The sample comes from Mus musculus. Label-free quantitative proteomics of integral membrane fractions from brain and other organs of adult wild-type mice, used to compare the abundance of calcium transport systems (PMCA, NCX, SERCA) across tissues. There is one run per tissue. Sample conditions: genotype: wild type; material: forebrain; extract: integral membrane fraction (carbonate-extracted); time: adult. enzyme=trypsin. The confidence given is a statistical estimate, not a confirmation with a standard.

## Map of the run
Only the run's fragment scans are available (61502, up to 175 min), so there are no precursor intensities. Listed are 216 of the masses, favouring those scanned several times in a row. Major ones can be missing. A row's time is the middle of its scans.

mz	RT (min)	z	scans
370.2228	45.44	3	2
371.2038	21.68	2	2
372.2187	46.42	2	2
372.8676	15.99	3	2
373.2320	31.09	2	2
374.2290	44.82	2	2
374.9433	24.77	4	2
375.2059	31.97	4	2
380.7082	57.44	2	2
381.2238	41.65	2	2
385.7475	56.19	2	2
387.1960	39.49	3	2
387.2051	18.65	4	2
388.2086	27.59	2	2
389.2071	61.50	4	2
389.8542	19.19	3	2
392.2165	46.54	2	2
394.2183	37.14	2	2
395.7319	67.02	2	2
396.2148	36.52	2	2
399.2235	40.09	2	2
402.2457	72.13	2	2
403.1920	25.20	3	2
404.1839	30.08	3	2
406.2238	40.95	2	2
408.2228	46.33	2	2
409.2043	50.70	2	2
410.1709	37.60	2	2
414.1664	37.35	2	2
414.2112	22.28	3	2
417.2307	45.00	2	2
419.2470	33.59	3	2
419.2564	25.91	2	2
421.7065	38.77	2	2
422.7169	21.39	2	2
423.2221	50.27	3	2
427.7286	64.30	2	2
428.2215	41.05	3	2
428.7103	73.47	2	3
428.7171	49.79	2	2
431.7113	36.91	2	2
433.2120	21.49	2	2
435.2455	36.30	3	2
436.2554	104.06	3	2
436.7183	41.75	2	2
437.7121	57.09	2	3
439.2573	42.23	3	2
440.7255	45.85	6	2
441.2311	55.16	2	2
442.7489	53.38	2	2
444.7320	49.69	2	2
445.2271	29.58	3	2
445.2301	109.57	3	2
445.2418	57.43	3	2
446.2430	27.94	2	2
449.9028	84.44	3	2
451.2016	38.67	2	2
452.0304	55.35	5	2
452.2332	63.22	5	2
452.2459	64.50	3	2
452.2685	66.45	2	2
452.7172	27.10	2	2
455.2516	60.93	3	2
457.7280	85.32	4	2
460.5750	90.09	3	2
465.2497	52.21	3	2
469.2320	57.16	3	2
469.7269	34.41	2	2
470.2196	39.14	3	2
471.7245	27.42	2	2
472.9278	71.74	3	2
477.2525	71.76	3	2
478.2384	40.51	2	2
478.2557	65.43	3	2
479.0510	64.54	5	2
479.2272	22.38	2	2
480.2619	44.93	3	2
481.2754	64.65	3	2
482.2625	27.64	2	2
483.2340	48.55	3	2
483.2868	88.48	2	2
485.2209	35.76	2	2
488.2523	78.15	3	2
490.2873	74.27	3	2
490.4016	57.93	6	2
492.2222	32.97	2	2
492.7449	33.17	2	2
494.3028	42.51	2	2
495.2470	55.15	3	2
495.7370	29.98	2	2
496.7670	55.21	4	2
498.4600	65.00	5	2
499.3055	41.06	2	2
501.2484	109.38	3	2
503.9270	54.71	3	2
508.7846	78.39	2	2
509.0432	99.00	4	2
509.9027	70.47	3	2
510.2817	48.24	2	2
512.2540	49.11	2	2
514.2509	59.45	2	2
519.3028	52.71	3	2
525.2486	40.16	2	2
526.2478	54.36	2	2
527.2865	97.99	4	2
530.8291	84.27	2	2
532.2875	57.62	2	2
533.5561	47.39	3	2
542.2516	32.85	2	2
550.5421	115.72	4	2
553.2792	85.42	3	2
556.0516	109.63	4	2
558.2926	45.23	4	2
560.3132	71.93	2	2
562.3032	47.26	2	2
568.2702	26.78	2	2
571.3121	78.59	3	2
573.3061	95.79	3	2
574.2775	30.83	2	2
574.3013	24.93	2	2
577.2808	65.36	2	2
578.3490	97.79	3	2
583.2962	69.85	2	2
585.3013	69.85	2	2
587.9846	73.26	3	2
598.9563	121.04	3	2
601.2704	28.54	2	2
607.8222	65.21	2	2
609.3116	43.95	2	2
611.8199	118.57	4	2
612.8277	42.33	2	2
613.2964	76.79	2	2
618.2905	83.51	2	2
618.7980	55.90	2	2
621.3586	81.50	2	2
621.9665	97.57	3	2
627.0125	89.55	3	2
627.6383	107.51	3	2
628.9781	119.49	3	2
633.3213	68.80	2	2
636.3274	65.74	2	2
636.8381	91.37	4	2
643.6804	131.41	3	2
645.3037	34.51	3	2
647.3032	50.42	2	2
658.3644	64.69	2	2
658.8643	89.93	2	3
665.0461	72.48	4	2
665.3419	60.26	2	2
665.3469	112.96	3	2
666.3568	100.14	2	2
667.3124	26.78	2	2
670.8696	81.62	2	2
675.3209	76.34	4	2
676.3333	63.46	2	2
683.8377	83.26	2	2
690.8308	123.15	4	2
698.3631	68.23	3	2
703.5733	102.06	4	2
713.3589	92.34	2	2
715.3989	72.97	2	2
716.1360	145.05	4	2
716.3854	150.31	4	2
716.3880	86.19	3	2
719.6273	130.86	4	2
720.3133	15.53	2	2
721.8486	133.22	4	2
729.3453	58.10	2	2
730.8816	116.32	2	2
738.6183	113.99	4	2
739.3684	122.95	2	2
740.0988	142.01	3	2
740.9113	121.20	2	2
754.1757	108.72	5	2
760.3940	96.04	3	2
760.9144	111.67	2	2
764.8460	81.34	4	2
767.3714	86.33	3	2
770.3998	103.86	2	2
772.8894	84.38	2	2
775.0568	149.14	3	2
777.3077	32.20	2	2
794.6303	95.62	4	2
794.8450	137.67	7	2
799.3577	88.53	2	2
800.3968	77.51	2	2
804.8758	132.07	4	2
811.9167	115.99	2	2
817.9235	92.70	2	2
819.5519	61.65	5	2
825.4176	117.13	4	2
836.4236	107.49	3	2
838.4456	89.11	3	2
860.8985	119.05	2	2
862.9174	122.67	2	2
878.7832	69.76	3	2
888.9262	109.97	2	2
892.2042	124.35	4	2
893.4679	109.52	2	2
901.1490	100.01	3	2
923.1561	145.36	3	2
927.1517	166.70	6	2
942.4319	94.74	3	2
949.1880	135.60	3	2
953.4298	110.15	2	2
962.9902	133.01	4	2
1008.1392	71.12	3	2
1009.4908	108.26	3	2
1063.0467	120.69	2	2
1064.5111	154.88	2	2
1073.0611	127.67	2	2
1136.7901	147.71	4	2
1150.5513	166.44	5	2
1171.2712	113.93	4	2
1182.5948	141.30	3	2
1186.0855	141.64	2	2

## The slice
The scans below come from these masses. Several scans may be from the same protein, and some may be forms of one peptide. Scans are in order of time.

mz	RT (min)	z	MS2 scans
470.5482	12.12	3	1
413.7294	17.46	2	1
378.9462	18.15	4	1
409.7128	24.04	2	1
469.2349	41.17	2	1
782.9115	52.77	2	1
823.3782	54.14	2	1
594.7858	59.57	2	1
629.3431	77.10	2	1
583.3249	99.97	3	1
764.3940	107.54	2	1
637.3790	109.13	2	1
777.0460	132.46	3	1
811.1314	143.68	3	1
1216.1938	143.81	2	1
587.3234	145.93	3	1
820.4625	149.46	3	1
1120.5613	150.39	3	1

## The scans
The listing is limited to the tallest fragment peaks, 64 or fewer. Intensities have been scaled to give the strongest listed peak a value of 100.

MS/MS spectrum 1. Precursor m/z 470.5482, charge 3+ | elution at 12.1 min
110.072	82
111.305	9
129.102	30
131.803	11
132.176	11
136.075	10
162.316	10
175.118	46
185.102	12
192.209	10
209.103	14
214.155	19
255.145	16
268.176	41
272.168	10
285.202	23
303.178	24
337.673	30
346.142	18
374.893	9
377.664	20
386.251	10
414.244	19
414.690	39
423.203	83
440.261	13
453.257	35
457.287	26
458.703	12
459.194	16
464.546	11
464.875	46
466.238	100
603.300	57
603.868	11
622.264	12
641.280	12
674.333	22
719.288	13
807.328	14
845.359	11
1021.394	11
Peptide matches:
  KREC[+47.9847]GNAHYQR	good, 90%
Protein: Peptidyl-prolyl cis-trans isomerase FKBP8 (Fkbp8, O35465)
Identified fragments: 110.07 is immonium H, 136.08 is immonium Y, 175.12 is y(1), 209.10 is internal AH, 268.18 is b(2)-NH3, 285.20 is b(2), 303.18 is y(2), 337.67 is y(5)^2, 386.25 is a(3), 414.24 is b(3), 414.69 is y(7)-NH3^2, 423.20 is y(7)^2, 464.55 is parent-H2O^3, 464.88 is parent-NH3^3, 466.24 is y(3), 603.30 is y(4), 622.26 is b(5), 641.28 is y(10)^2, 674.33 is y(5), 719.29 is b(6)-NH3, 807.33 is b(7)

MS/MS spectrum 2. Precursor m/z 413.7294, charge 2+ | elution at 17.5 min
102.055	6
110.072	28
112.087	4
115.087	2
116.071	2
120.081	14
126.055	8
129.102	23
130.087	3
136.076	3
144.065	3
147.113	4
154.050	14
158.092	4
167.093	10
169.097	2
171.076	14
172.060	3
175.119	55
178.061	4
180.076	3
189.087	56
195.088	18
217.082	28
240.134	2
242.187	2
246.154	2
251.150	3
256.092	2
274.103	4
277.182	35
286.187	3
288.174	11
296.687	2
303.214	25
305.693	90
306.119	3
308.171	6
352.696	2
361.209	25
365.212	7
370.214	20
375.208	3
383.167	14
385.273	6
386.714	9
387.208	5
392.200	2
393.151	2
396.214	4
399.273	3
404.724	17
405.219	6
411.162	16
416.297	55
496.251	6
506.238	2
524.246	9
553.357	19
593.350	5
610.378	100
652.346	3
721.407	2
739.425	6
Peptide matches:
  SEGHLKR	firm, 99%
Protein: Glial fibrillary acidic protein (Gfap, P03995)
Identified fragments: 102.06 is immonium E, 110.07 is immonium H, 112.09 is immonium R-NH3, 158.09 is y(1)-NH3, 167.09 is internal GH-CO, 175.12 is y(1), 189.09 is a(2), 195.09 is internal GH, 217.08 is b(2), 242.19 is internal LK, 251.15 is internal HL, 256.09 is b(3)-H2O, 274.10 is b(3), 277.18 is y(4)^2, 286.19 is y(2)-NH3, 303.21 is y(2), 305.69 is y(5)^2, 308.17 is internal GHL, 361.21 is y(6)-H2O^2, 370.21 is y(6)^2, 383.17 is a(4), 393.15 is b(4)-H2O, 399.27 is y(3)-NH3, 404.72 is parent-H2O^2, 405.22 is parent-NH3^2, 411.16 is b(4), 416.30 is y(3), 496.25 is a(5), 506.24 is b(5)-H2O, 524.25 is b(5), 553.36 is y(4), 593.35 is y(5)-NH3, 610.38 is y(5), 652.35 is b(6), 721.41 is y(6)-H2O, 739.43 is y(6)

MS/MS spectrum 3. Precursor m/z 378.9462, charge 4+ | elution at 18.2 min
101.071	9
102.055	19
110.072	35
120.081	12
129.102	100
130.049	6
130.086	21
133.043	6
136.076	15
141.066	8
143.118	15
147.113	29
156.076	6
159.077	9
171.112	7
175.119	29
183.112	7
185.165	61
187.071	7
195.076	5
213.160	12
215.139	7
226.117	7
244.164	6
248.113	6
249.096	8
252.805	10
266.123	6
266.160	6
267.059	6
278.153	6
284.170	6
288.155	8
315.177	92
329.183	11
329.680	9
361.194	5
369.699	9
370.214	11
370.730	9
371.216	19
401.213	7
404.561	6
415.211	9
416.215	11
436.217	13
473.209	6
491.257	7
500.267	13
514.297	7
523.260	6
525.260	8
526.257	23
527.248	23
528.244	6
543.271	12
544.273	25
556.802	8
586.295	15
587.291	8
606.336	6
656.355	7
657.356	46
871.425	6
Peptide matches:
  DGEVIKDSKQEHK	firm, 99%
Protein: Glial fibrillary acidic protein (Gfap, P03995)
Identified fragments: 101.07 is immonium Q, 102.06 is immonium E, 110.07 is immonium H, 129.10 is y(1)-H2O, 130.09 is y(1)-NH3, 147.11 is y(1), 252.81 is y(6)^3, 266.16 is y(2)-H2O, 284.17 is y(2), 369.70 is y(6)-H2O^2, 404.56 is y(10)^3, 436.22 is y(7)^2, 491.26 is y(8)-H2O^2, 500.27 is y(8)^2, 523.26 is y(4)-H2O, 556.80 is y(9)^2, 606.34 is y(10)^2, 871.43 is y(7)

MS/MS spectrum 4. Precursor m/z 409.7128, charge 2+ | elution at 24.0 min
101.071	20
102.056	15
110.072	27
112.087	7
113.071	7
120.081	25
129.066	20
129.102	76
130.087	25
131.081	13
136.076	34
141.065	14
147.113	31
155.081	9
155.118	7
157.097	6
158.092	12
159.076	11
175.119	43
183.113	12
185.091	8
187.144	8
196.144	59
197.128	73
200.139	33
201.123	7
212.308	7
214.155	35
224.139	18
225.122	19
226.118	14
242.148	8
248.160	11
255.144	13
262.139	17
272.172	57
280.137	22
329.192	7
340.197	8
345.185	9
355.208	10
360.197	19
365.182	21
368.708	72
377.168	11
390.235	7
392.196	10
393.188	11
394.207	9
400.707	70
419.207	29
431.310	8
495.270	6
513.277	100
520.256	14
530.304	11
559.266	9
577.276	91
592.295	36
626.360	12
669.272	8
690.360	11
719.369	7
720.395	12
Peptide matches:
  QLGTM[+15.9949]PR	firm, 99%
Protein: Glial fibrillary acidic protein (Gfap, P03995)
Identified fragments: 101.07 is a(1), 112.09 is immonium R-NH3, 158.09 is y(1)-NH3, 175.12 is y(1), 214.16 is a(2), 224.14 is b(2)-H2O, 225.12 is b(2)-NH3, 242.15 is b(2), 255.14 is y(2)-NH3, 272.17 is y(2), 280.14 is y(5)-H2O^2, 355.21 is y(3)-CH4SO, 400.71 is parent-H2O^2, 419.21 is y(3), 513.28 is y(5)-CH4SO, 520.26 is y(4), 559.27 is y(5)-H2O, 577.28 is y(5), 626.36 is y(6)-CH4SO, 690.36 is y(6)

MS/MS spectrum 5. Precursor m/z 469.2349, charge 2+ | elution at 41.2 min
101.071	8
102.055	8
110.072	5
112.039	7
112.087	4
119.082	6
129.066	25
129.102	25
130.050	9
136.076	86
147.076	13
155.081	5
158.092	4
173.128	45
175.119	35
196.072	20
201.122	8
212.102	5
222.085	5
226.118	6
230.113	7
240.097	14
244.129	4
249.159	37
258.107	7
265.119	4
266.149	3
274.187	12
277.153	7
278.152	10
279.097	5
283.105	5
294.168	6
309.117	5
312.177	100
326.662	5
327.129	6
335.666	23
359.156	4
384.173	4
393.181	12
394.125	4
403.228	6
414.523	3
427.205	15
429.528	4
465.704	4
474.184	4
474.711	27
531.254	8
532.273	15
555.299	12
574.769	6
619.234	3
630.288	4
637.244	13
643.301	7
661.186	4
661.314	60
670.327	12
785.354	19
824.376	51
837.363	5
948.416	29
Peptide matches:
  IYEEEVR	firm, 99%
Protein: Glial fibrillary acidic protein (Gfap, P03995)
Identified fragments: 102.06 is immonium E, 112.09 is immonium R-NH3, 136.08 is immonium Y, 158.09 is y(1)-NH3, 175.12 is y(1), 249.16 is a(2), 274.19 is y(2), 277.15 is b(2), 403.23 is y(3), 532.27 is y(4), 643.30 is y(5)-H2O, 661.31 is y(5), 824.38 is y(6)

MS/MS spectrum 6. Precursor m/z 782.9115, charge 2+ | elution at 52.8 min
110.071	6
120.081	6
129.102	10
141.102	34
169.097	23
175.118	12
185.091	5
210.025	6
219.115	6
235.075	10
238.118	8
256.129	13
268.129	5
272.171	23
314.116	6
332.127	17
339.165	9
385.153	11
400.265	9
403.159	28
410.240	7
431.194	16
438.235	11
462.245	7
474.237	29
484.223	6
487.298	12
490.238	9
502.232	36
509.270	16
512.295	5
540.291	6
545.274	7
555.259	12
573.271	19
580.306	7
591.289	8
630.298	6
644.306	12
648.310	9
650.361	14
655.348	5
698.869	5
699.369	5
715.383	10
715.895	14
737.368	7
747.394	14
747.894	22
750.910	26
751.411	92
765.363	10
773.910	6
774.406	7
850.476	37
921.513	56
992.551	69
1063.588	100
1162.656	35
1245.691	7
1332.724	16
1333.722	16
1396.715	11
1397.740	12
Peptide matches:
  APSM[+15.9949]VAAAVTYSKPR	firm, 99%
Protein: ATP synthase F(0) complex subunit g, mitochondrial (Atp5mg, Q9CPQ8)
Identified fragments: 141.10 is a(2), 169.10 is b(2), 175.12 is y(1), 185.09 is internal PS, 235.08 is internal SM[+15.9949], 238.12 is b(3)-H2O, 256.13 is b(3), 272.17 is y(2), 314.12 is internal PSM[+15.9949]-H2O, 332.13 is internal PSM[+15.9949], 339.17 is b(4)-CH4SO, 385.15 is b(4)-H2O, 400.27 is y(3), 431.19 is internal PSM[+15.9949]V, 438.24 is b(5)-CH4SO, 474.24 is a(5), 484.22 is b(5)-H2O, 487.30 is y(4), 502.23 is b(5), 509.27 is b(6)-CH4SO, 545.27 is a(6), 555.26 is b(6)-H2O, 573.27 is b(6), 580.31 is b(7)-CH4SO, 644.31 is b(7), 650.36 is y(5), 655.35 is y(12)^2, 698.87 is y(13)^2, 699.37 is y(13)^2 13C, 747.39 is y(14)^2, 747.89 is y(14)^2 13C, 750.91 is parent-CH4SO^2, 751.41 is y(6), 773.91 is parent-H2O^2, 774.41 is parent-H2O^2 13C, 850.48 is y(7), 921.51 is y(8), 992.55 is y(9), 1063.59 is y(10), 1162.66 is y(11), 1245.69 is y(12)-CH4SO, 1332.72 is y(13)-CH4SO, 1333.72 is y(13)-CH4SO 13C, 1396.72 is y(13)

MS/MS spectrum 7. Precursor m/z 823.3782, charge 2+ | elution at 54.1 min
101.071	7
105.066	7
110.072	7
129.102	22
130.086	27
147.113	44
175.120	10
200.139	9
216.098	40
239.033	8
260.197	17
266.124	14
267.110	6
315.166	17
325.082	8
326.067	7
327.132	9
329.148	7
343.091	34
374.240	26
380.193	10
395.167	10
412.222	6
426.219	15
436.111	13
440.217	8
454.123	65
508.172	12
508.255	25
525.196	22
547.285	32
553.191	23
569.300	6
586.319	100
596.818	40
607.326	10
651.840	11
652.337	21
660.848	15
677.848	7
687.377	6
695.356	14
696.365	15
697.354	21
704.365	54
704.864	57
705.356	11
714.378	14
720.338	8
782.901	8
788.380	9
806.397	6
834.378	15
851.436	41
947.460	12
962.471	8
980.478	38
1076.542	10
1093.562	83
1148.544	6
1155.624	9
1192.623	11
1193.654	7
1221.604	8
Peptide matches:
  SC[+47.9847]SQVLEHQPDNIK	good, 90%
Protein: Peptidyl-prolyl cis-trans isomerase FKBP8 (Fkbp8, O35465)
Identified fragments: 101.07 is immonium Q, 110.07 is immonium H, 129.10 is y(1)-H2O, 130.09 is y(1)-NH3, 147.11 is y(1), 216.10 is internal SQ, 239.03 is b(2), 260.20 is y(2), 266.12 is internal HQ, 267.11 is internal EH, 315.17 is internal SQV, 326.07 is b(3), 327.13 is internal PDN, 374.24 is y(3), 380.19 is internal LEH, 395.17 is internal EHQ, 426.22 is y(7)^2, 436.11 is b(4)-H2O, 440.22 is internal PDNI, 454.12 is b(4), 525.20 is a(5), 547.29 is y(9)^2, 553.19 is b(5), 586.32 is y(5), 596.82 is y(10)^2, 651.84 is y(11)-H2O^2, 652.34 is y(11)-NH3^2, 660.85 is y(11)^2, 695.36 is y(12)-H2O^2, 696.37 is y(6)-H2O, 697.35 is y(6)-NH3, 704.37 is y(12)^2, 704.86 is y(12)^2 13C, 714.38 is y(6), 851.44 is y(7), 962.47 is y(8)-H2O, 980.48 is y(8), 1076.54 is y(9)-NH3, 1093.56 is y(9), 1192.62 is y(10)

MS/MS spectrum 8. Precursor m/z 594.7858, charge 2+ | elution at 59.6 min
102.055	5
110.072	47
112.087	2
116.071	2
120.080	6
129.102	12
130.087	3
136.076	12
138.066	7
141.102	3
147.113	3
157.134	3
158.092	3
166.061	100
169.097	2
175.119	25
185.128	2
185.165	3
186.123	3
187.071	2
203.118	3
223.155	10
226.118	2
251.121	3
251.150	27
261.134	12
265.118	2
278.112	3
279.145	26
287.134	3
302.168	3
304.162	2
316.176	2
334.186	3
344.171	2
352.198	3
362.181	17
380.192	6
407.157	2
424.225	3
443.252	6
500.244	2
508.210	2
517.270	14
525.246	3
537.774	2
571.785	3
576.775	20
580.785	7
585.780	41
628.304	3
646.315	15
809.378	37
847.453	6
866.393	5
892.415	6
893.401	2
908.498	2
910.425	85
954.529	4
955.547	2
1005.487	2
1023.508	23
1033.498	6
Peptide matches:
  [+27.9949]-HLTYENVER	good, 90%
Protein: Ras-related protein Rab-11B (Rab11b, P46638) (or a close relative)
Identified fragments: 102.06 is immonium E, 110.07 is immonium H, 112.09 is immonium R-NH3, 136.08 is immonium Y, 138.07 is a(1), 158.09 is y(1)-NH3, 166.06 is b(1), 175.12 is y(1), 251.15 is a(2), 261.13 is b(2)-H2O, 265.12 is internal TY, 279.15 is b(2), 287.13 is y(2)-NH3, 304.16 is y(2), 352.20 is a(3), 362.18 is b(3)-H2O, 380.19 is b(3), 407.16 is internal YEN, 500.24 is y(4)-NH3, 517.27 is y(4), 525.25 is b(4)-H2O, 585.78 is parent-H2O^2, 628.30 is y(5)-H2O, 646.32 is y(5), 809.38 is y(6), 892.42 is y(7)-H2O, 893.40 is y(7)-NH3, 910.43 is y(7), 1023.51 is y(8)

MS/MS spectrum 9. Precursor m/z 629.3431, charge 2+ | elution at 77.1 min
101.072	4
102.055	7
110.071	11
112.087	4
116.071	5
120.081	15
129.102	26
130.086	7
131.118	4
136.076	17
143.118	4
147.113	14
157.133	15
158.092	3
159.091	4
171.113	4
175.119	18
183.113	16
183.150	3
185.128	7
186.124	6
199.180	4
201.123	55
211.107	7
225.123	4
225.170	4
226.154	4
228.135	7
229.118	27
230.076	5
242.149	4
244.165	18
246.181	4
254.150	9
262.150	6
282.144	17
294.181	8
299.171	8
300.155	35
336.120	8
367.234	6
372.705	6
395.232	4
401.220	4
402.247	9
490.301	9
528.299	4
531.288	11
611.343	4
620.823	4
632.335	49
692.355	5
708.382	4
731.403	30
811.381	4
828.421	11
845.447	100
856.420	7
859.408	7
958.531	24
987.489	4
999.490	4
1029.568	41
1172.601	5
Peptide matches:
  EVAINVTENIR	firm, 99%
Protein: Brain and acute leukemia cytoplasmic protein (Baalc, Q8VHV1)
Identified fragments: 102.06 is a(1), 112.09 is immonium R-NH3, 143.12 is internal VA-CO, 157.13 is internal AI-CO, 158.09 is y(1)-NH3, 171.11 is internal VA, 175.12 is y(1), 185.13 is internal AI, 201.12 is a(2), 211.11 is b(2)-H2O, 228.14 is internal IN, 229.12 is b(2), 282.14 is b(3)-H2O, 299.17 is internal AIN, 300.16 is b(3), 395.23 is b(4)-H2O, 402.25 is y(3), 531.29 is y(4), 632.34 is y(5), 731.40 is y(6), 828.42 is y(7)-NH3, 845.45 is y(7), 958.53 is y(8), 1029.57 is y(9)

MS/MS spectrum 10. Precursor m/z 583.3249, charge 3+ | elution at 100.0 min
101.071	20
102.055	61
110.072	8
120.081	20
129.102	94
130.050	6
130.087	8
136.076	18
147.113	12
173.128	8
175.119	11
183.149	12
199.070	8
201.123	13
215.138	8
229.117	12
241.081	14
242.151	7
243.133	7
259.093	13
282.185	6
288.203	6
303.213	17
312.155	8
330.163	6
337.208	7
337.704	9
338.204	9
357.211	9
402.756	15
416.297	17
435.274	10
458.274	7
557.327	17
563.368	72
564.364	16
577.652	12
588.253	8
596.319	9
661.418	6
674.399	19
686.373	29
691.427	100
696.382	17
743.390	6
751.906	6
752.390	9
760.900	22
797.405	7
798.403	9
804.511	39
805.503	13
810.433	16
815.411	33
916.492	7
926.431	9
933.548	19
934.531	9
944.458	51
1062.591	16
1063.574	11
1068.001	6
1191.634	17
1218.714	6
Peptide matches:
  KVESLEEEIQFLRK	firm, 99%
Protein: Glial fibrillary acidic protein (Gfap, P03995)
Identified fragments: 101.07 is immonium Q, 102.06 is immonium E, 120.08 is immonium F, 129.10 is y(1)-H2O, 130.09 is y(1)-NH3, 147.11 is y(1), 173.13 is internal SL-CO, 201.12 is internal SL, 215.14 is internal LE-CO, 229.12 is internal VE, 241.08 is internal EE-H2O, 242.15 is internal IQ, 243.13 is internal LE, 259.09 is internal EE, 282.19 is y(4)^2, 303.21 is y(2), 312.16 is internal ESL-H2O, 330.16 is internal ESL, 337.70 is y(5)-NH3^2, 357.21 is b(3), 402.76 is y(6)^2, 416.30 is y(3), 458.27 is y(7)-H2O^2, 557.33 is b(5), 563.37 is y(4), 577.65 is parent-NH3^3, 596.32 is y(9)^2, 674.40 is y(5)-NH3, 686.37 is b(6), 691.43 is y(5), 696.38 is y(11)^2, 752.39 is y(12)-NH3^2, 760.90 is y(12)^2, 797.41 is b(7)-H2O, 804.51 is y(6), 810.43 is y(13)^2, 815.41 is b(7), 933.55 is y(7), 944.46 is b(8), 1062.59 is y(8), 1191.63 is y(9)

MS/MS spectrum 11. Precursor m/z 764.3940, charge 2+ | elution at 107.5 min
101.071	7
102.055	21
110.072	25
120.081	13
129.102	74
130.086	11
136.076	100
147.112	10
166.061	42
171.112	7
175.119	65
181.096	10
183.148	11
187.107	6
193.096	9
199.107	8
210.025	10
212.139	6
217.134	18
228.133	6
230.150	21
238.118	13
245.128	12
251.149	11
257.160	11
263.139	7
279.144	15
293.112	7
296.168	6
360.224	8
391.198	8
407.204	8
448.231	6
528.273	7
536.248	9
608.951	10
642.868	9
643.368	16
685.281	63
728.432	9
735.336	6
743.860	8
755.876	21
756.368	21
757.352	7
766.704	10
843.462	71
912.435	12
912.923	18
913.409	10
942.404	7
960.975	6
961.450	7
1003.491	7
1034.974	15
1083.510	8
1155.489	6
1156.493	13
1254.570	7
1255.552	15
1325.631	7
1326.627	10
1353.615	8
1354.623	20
Peptide matches:
  [+27.9949]-HLQEYQDLLNVK	fair, 75%
Protein: Glial fibrillary acidic protein (Gfap, P03995), if the peptide is right
Identified fragments: 101.07 is immonium Q, 102.06 is immonium E, 110.07 is immonium H, 129.10 is y(1)-H2O, 130.09 is y(1)-NH3, 136.08 is immonium Y, 147.11 is y(1), 166.06 is b(1), 251.15 is a(2), 279.14 is b(2), 360.22 is y(3), 407.20 is b(3), 536.25 is b(4), 755.88 is parent-NH3^2, 942.40 is b(7)

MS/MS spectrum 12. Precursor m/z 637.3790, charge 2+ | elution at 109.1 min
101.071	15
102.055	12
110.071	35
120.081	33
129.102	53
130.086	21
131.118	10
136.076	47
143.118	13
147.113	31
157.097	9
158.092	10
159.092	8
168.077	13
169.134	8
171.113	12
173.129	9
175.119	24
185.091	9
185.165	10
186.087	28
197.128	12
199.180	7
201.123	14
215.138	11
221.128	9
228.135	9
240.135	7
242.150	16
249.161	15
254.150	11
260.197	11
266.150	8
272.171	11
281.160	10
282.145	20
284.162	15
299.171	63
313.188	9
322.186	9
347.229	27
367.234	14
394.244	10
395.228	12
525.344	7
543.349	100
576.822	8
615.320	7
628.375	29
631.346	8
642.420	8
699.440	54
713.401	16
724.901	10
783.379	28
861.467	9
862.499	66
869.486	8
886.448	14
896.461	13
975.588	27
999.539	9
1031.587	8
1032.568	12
Peptide matches:
  QGLLYGVPVSLK	firm, 99%
Protein: Fatty-acid amide hydrolase 1 (Faah, O08914)
Identified fragments: 101.07 is a(1), 129.10 is y(1)-H2O, 130.09 is y(1)-NH3, 136.08 is immonium Y, 143.12 is internal GL-CO, 147.11 is y(1), 157.10 is internal GV, 158.09 is a(2), 168.08 is b(2)-H2O, 169.13 is internal VP-CO, 171.11 is internal GL, 173.13 is internal SL-CO, 186.09 is b(2), 197.13 is internal VP, 201.12 is internal SL, 254.15 is internal GVP, 260.20 is y(2), 266.15 is internal PVS-H2O, 281.16 is b(3)-H2O, 282.15 is b(3)-NH3, 284.16 is internal PVS, 299.17 is b(3), 347.23 is y(3), 394.24 is b(4)-H2O, 395.23 is b(4)-NH3, 525.34 is y(5)-H2O, 543.35 is y(5), 628.38 is parent-H2O^2, 642.42 is y(6), 699.44 is y(7), 713.40 is b(7)-H2O, 862.50 is y(8), 975.59 is y(9)

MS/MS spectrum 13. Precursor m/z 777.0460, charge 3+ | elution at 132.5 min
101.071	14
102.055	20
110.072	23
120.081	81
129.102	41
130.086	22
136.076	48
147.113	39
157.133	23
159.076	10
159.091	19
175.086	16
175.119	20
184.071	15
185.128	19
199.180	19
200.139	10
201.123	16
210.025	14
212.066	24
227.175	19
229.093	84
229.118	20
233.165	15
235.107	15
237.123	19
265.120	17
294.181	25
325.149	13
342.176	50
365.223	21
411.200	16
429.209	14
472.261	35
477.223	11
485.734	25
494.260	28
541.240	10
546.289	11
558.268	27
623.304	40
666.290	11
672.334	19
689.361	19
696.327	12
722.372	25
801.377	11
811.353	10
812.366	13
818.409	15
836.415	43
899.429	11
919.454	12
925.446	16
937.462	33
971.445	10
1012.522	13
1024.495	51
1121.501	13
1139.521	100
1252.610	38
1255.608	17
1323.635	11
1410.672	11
Peptide matches:
  NNLSFIETSALDSTNVEEAFK	firm, 99%
Protein: Ras-related protein Rab-11B (Rab11b, P46638)
Identified fragments: 102.06 is immonium E, 120.08 is immonium F, 129.10 is y(1)-H2O, 130.09 is y(1)-NH3, 147.11 is y(1), 157.13 is internal AL-CO, 159.08 is internal SA, 185.13 is internal AL, 201.12 is internal LS, 212.07 is b(2)-NH3, 229.09 is b(2), 229.12 is internal LD, 235.11 is internal SF, 294.18 is y(2), 325.15 is b(3)-NH3, 342.18 is b(3), 365.22 is y(3), 411.20 is b(4)-H2O, 429.21 is b(4), 494.26 is y(4), 558.27 is b(5)-H2O, 623.30 is y(5), 672.33 is b(6)-NH3, 689.36 is b(6), 722.37 is y(6), 801.38 is b(7)-NH3, 812.37 is y(15)-NH3^2, 818.41 is b(7), 836.42 is y(7), 919.45 is b(8), 937.46 is y(8), 1024.50 is y(9), 1121.50 is y(10)-H2O, 1139.52 is y(10), 1252.61 is y(11), 1323.64 is y(12), 1410.67 is y(13)

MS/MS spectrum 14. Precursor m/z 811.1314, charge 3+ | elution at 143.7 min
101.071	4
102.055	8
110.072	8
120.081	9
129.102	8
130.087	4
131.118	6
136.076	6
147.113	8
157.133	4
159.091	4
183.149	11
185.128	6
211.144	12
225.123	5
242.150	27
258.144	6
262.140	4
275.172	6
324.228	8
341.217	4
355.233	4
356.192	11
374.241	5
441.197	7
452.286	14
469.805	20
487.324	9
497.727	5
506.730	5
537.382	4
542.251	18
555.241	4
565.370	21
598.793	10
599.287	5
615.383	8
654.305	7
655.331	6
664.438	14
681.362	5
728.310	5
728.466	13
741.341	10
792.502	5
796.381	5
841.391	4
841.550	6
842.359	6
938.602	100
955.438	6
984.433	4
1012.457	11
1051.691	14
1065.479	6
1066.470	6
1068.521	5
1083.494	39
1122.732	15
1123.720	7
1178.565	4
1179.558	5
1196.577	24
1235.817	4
Peptide matches:
  LQNPDLDSEALLALPLLQLVQK	firm, 99%
Protein: Fatty-acid amide hydrolase 1 (Faah, O08914)
Identified fragments: 101.07 is immonium Q, 102.06 is immonium E, 129.10 is y(1)-H2O, 130.09 is y(1)-NH3, 147.11 is y(1), 157.13 is internal AL-CO, 183.15 is internal LP-CO, 185.13 is internal AL, 211.14 is internal LP, 225.12 is b(2)-NH3, 242.15 is b(2), 258.14 is y(2)-NH3, 275.17 is y(2), 324.23 is internal LPL, 341.22 is internal QLV, 355.23 is internal LLQ, 356.19 is b(3), 374.24 is y(3), 441.20 is internal PDLD, 452.29 is internal PLLQ, 469.81 is y(8)^2, 487.32 is y(4), 565.37 is internal PLLQL, 615.38 is y(5), 664.44 is internal PLLQLV, 681.36 is b(6), 728.47 is y(6), 796.38 is b(7), 841.55 is y(7), 938.60 is y(8), 1012.46 is b(9), 1051.69 is y(9), 1065.48 is b(10)-H2O, 1066.47 is b(10)-NH3, 1083.49 is b(10), 1122.73 is y(10), 1178.57 is b(11)-H2O, 1179.56 is b(11)-NH3, 1196.58 is b(11), 1235.82 is y(11)

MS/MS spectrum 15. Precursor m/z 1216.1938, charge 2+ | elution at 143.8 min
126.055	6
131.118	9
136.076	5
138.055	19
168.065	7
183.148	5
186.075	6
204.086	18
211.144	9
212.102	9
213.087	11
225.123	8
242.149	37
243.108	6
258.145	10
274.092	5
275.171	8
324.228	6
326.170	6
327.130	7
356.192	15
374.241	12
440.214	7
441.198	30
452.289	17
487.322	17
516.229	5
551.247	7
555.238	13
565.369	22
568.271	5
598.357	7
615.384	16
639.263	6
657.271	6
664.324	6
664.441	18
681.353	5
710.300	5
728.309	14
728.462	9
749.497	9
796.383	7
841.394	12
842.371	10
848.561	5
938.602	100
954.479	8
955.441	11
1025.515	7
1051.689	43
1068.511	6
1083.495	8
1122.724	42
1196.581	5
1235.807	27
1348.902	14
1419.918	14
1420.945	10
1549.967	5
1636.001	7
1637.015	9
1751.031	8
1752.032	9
The same neutral mass as scan 14, in a different charge state and at about the same time. Shared peaks include scan 14's y(3), y(4), y(5), y(6), y(8), y(9), y(10) and y(11).
Peptide matches:
  LQNPDLDSEALLALPLLQLVQK	firm, 99%
Protein: Fatty-acid amide hydrolase 1 (Faah, O08914)
Identified fragments: 183.15 is internal LP-CO, 211.14 is internal LP, 212.10 is internal NP, 213.09 is internal PD, 225.12 is b(2)-NH3, 242.15 is b(2), 243.11 is internal QN, 258.15 is y(2)-NH3, 275.17 is y(2), 324.23 is internal LPL, 326.17 is internal PDL, 327.13 is internal NPD, 356.19 is b(3), 374.24 is y(3), 440.21 is internal NPDL, 441.20 is internal PDLD, 452.29 is internal PLLQ, 487.32 is y(4), 551.25 is b(5)-NH3, 565.37 is internal PLLQL, 568.27 is b(5), 598.36 is y(5)-NH3, 615.38 is y(5), 657.27 is internal PDLDSE, 664.32 is b(6)-NH3, 664.44 is internal PLLQLV, 681.35 is b(6), 728.46 is y(6), 796.38 is b(7), 938.60 is y(8), 1051.69 is y(9), 1083.50 is b(10), 1122.72 is y(10), 1196.58 is b(11), 1235.81 is y(11), 1348.90 is y(12), 1419.92 is y(13), 1636.00 is y(15), 1637.02 is y(15) 13C, 1751.03 is y(16), 1752.03 is y(16) 13C

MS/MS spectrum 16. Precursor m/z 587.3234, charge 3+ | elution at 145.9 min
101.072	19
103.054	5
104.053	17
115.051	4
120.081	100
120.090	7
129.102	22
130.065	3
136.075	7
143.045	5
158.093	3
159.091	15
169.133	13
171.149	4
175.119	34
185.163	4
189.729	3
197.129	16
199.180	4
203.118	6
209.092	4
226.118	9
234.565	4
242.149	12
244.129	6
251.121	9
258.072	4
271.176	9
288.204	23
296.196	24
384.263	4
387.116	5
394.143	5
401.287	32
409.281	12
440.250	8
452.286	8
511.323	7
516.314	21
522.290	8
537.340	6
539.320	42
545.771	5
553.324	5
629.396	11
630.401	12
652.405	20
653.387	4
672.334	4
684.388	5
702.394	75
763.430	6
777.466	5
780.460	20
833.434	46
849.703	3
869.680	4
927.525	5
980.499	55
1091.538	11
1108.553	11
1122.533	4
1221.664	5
Peptide matches:
  DKPVVLQFMDWILR	good, 95%
Protein: Urea transporter 1 (Slc14a1, Q8VHL0)
Identified fragments: 101.07 is immonium Q, 104.05 is immonium M, 120.08 is immonium F, 158.09 is y(1)-NH3, 159.09 is immonium W, 169.13 is internal PV-CO, 175.12 is y(1), 197.13 is internal PV, 226.12 is b(2)-H2O, 242.15 is internal LQ, 244.13 is b(2), 271.18 is y(2)-NH3, 288.20 is y(2), 296.20 is internal PVV, 384.26 is y(3)-NH3, 394.14 is internal FMD, 401.29 is y(3), 409.28 is internal PVVL, 440.25 is b(4), 511.32 is a(5), 522.29 is b(5)-NH3, 537.34 is internal PVVLQ, 539.32 is b(5), 652.41 is b(6), 684.39 is y(5)-H2O, 702.39 is y(5), 763.43 is b(7)-NH3, 780.46 is b(7), 833.43 is y(6), 927.53 is b(8), 980.50 is y(7), 1091.54 is y(8)-NH3, 1108.55 is y(8)

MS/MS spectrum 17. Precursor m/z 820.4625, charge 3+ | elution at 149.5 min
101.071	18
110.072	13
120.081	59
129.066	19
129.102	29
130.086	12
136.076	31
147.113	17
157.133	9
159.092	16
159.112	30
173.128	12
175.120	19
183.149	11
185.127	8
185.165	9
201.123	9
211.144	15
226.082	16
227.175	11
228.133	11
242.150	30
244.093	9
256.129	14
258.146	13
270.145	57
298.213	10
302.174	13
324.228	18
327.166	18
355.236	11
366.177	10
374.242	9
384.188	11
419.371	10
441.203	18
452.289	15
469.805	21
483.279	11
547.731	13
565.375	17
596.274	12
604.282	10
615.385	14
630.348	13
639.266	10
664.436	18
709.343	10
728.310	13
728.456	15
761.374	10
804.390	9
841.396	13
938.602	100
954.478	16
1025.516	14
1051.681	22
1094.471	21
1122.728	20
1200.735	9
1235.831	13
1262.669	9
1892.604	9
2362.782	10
Relative to scan 15, this peptide measures about 27.99 Da heavier. The peaks in common include scan 15's y(3), y(5), y(6), y(8), y(9), y(10) and y(11). Moved by the same mass: that scan's b(2) to 270.15, b(3) to 384.19, b(5) to 596.27, b(6) to 709.34.
Peptide matches:
  [+27.9949]-LQNPDLDSEALLALPLLQLVQK	fair, 80%
Protein: Fatty-acid amide hydrolase 1 (Faah, O08914), if the peptide is right
Identified fragments: 101.07 is immonium Q, 129.10 is y(1)-H2O, 130.09 is y(1)-NH3, 147.11 is y(1), 242.15 is a(2), 258.15 is y(2)-NH3, 270.15 is b(2), 298.21 is internal ALL, 324.23 is internal LPL, 355.24 is internal LLQ, 366.18 is b(3)-H2O, 374.24 is y(3), 384.19 is b(3), 452.29 is internal PLLQ, 469.81 is y(8)^2, 565.38 is internal PLLQL, 596.27 is b(5), 615.39 is y(5), 664.44 is internal PLLQLV, 709.34 is b(6), 728.46 is y(6), 938.60 is y(8), 1051.68 is y(9), 1094.47 is b(10)-NH3, 1122.73 is y(10), 1235.83 is y(11)

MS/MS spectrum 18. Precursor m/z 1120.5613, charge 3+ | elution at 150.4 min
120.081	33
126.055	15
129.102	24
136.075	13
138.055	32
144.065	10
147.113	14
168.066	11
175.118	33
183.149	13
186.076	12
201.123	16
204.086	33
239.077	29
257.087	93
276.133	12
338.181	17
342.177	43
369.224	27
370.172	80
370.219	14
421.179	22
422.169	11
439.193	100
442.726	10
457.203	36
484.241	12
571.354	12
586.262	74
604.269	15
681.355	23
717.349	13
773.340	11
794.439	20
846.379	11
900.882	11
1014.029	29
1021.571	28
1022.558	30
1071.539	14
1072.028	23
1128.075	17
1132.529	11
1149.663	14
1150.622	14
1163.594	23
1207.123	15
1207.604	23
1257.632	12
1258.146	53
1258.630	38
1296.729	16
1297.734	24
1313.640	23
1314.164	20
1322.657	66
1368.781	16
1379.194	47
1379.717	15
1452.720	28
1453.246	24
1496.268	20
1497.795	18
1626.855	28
Peptide matches:
  [+27.9949]-NNLSFIETSALDSTNVEEAFKNILTEIYR	good, 90%
Protein: Ras-related protein Rab-11B (Rab11b, P46638)
Identified fragments: 120.08 is immonium F, 136.08 is immonium Y, 175.12 is y(1), 201.12 is internal LS, 239.08 is b(2)-H2O, 257.09 is b(2), 338.18 is y(2), 342.18 is a(3), 370.17 is b(3), 439.19 is b(4)-H2O, 457.20 is b(4), 586.26 is b(5)-H2O, 604.27 is b(5), 681.36 is y(5), 717.35 is b(6), 794.44 is y(6), 1014.03 is y(17)^2, 1021.57 is y(8), 1071.54 is y(18)^2, 1128.08 is y(19)^2, 1149.66 is y(9), 1163.59 is y(20)^2, 1207.12 is y(21)^2, 1257.63 is y(22)^2, 1296.73 is y(10), 1297.73 is y(10) 13C, 1313.64 is y(23)-NH3^2

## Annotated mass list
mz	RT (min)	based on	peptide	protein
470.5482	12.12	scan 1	KREC[+47.9847]GNAHYQR	Fkbp8
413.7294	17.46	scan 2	SEGHLKR	Gfap
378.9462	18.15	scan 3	DGEVIKDSKQEHK	Gfap
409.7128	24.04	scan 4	QLGTM[+15.9949]PR	Gfap
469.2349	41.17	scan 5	IYEEEVR	Gfap
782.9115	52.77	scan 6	APSM[+15.9949]VAAAVTYSKPR	Atp5mg
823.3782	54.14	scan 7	SC[+47.9847]SQVLEHQPDNIK	Fkbp8
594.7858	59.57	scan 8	[+27.9949]-HLTYENVER	Rab11b (or a close relative)
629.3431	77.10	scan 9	EVAINVTENIR	Baalc
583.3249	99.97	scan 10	KVESLEEEIQFLRK	Gfap
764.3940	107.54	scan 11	[+27.9949]-HLQEYQDLLNVK (uncertain)	Gfap, if the peptide is right
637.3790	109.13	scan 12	QGLLYGVPVSLK	Faah
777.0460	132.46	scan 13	NNLSFIETSALDSTNVEEAFK	Rab11b
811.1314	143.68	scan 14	LQNPDLDSEALLALPLLQLVQK	Faah
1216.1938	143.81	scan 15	LQNPDLDSEALLALPLLQLVQK	Faah
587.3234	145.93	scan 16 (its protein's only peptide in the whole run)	DKPVVLQFMDWILR	Slc14a1 (rests on one peptide)
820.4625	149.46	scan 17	[+27.9949]-LQNPDLDSEALLALPLLQLVQK (uncertain)	Faah, if the peptide is right
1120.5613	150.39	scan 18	[+27.9949]-NNLSFIETSALDSTNVEEAFKNILTEIYR	Rab11b

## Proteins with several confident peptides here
- Scans 1 and 7: 2 peptides of Peptidyl-prolyl cis-trans isomerase FKBP8 (Fkbp8, O35465). These scans cover residues 214-224 and 284-297 of its 402 residues.
- Scans 2, 3, 4, 5 and 10: 5 peptides of Glial fibrillary acidic protein (Gfap, P03995). These scans cover residues 27-33, 186-206, 397-403 and 414-426 of its 430 residues. Scan 11 may belong here too.
- Scans 8, 13 and 18: 3 peptides of Ras-related protein Rab-11B (Rab11b, P46638). These scans cover residues 96-104 and 146-174 of its 218 residues. 1 of the peptides could also come from a close relative.
- Scans 12, 14 and 15: 2 peptides of Fatty-acid amide hydrolase 1 (Faah, O08914). These scans cover residues 64-85 and 131-142 of its 579 residues. Scan 17 may belong here too.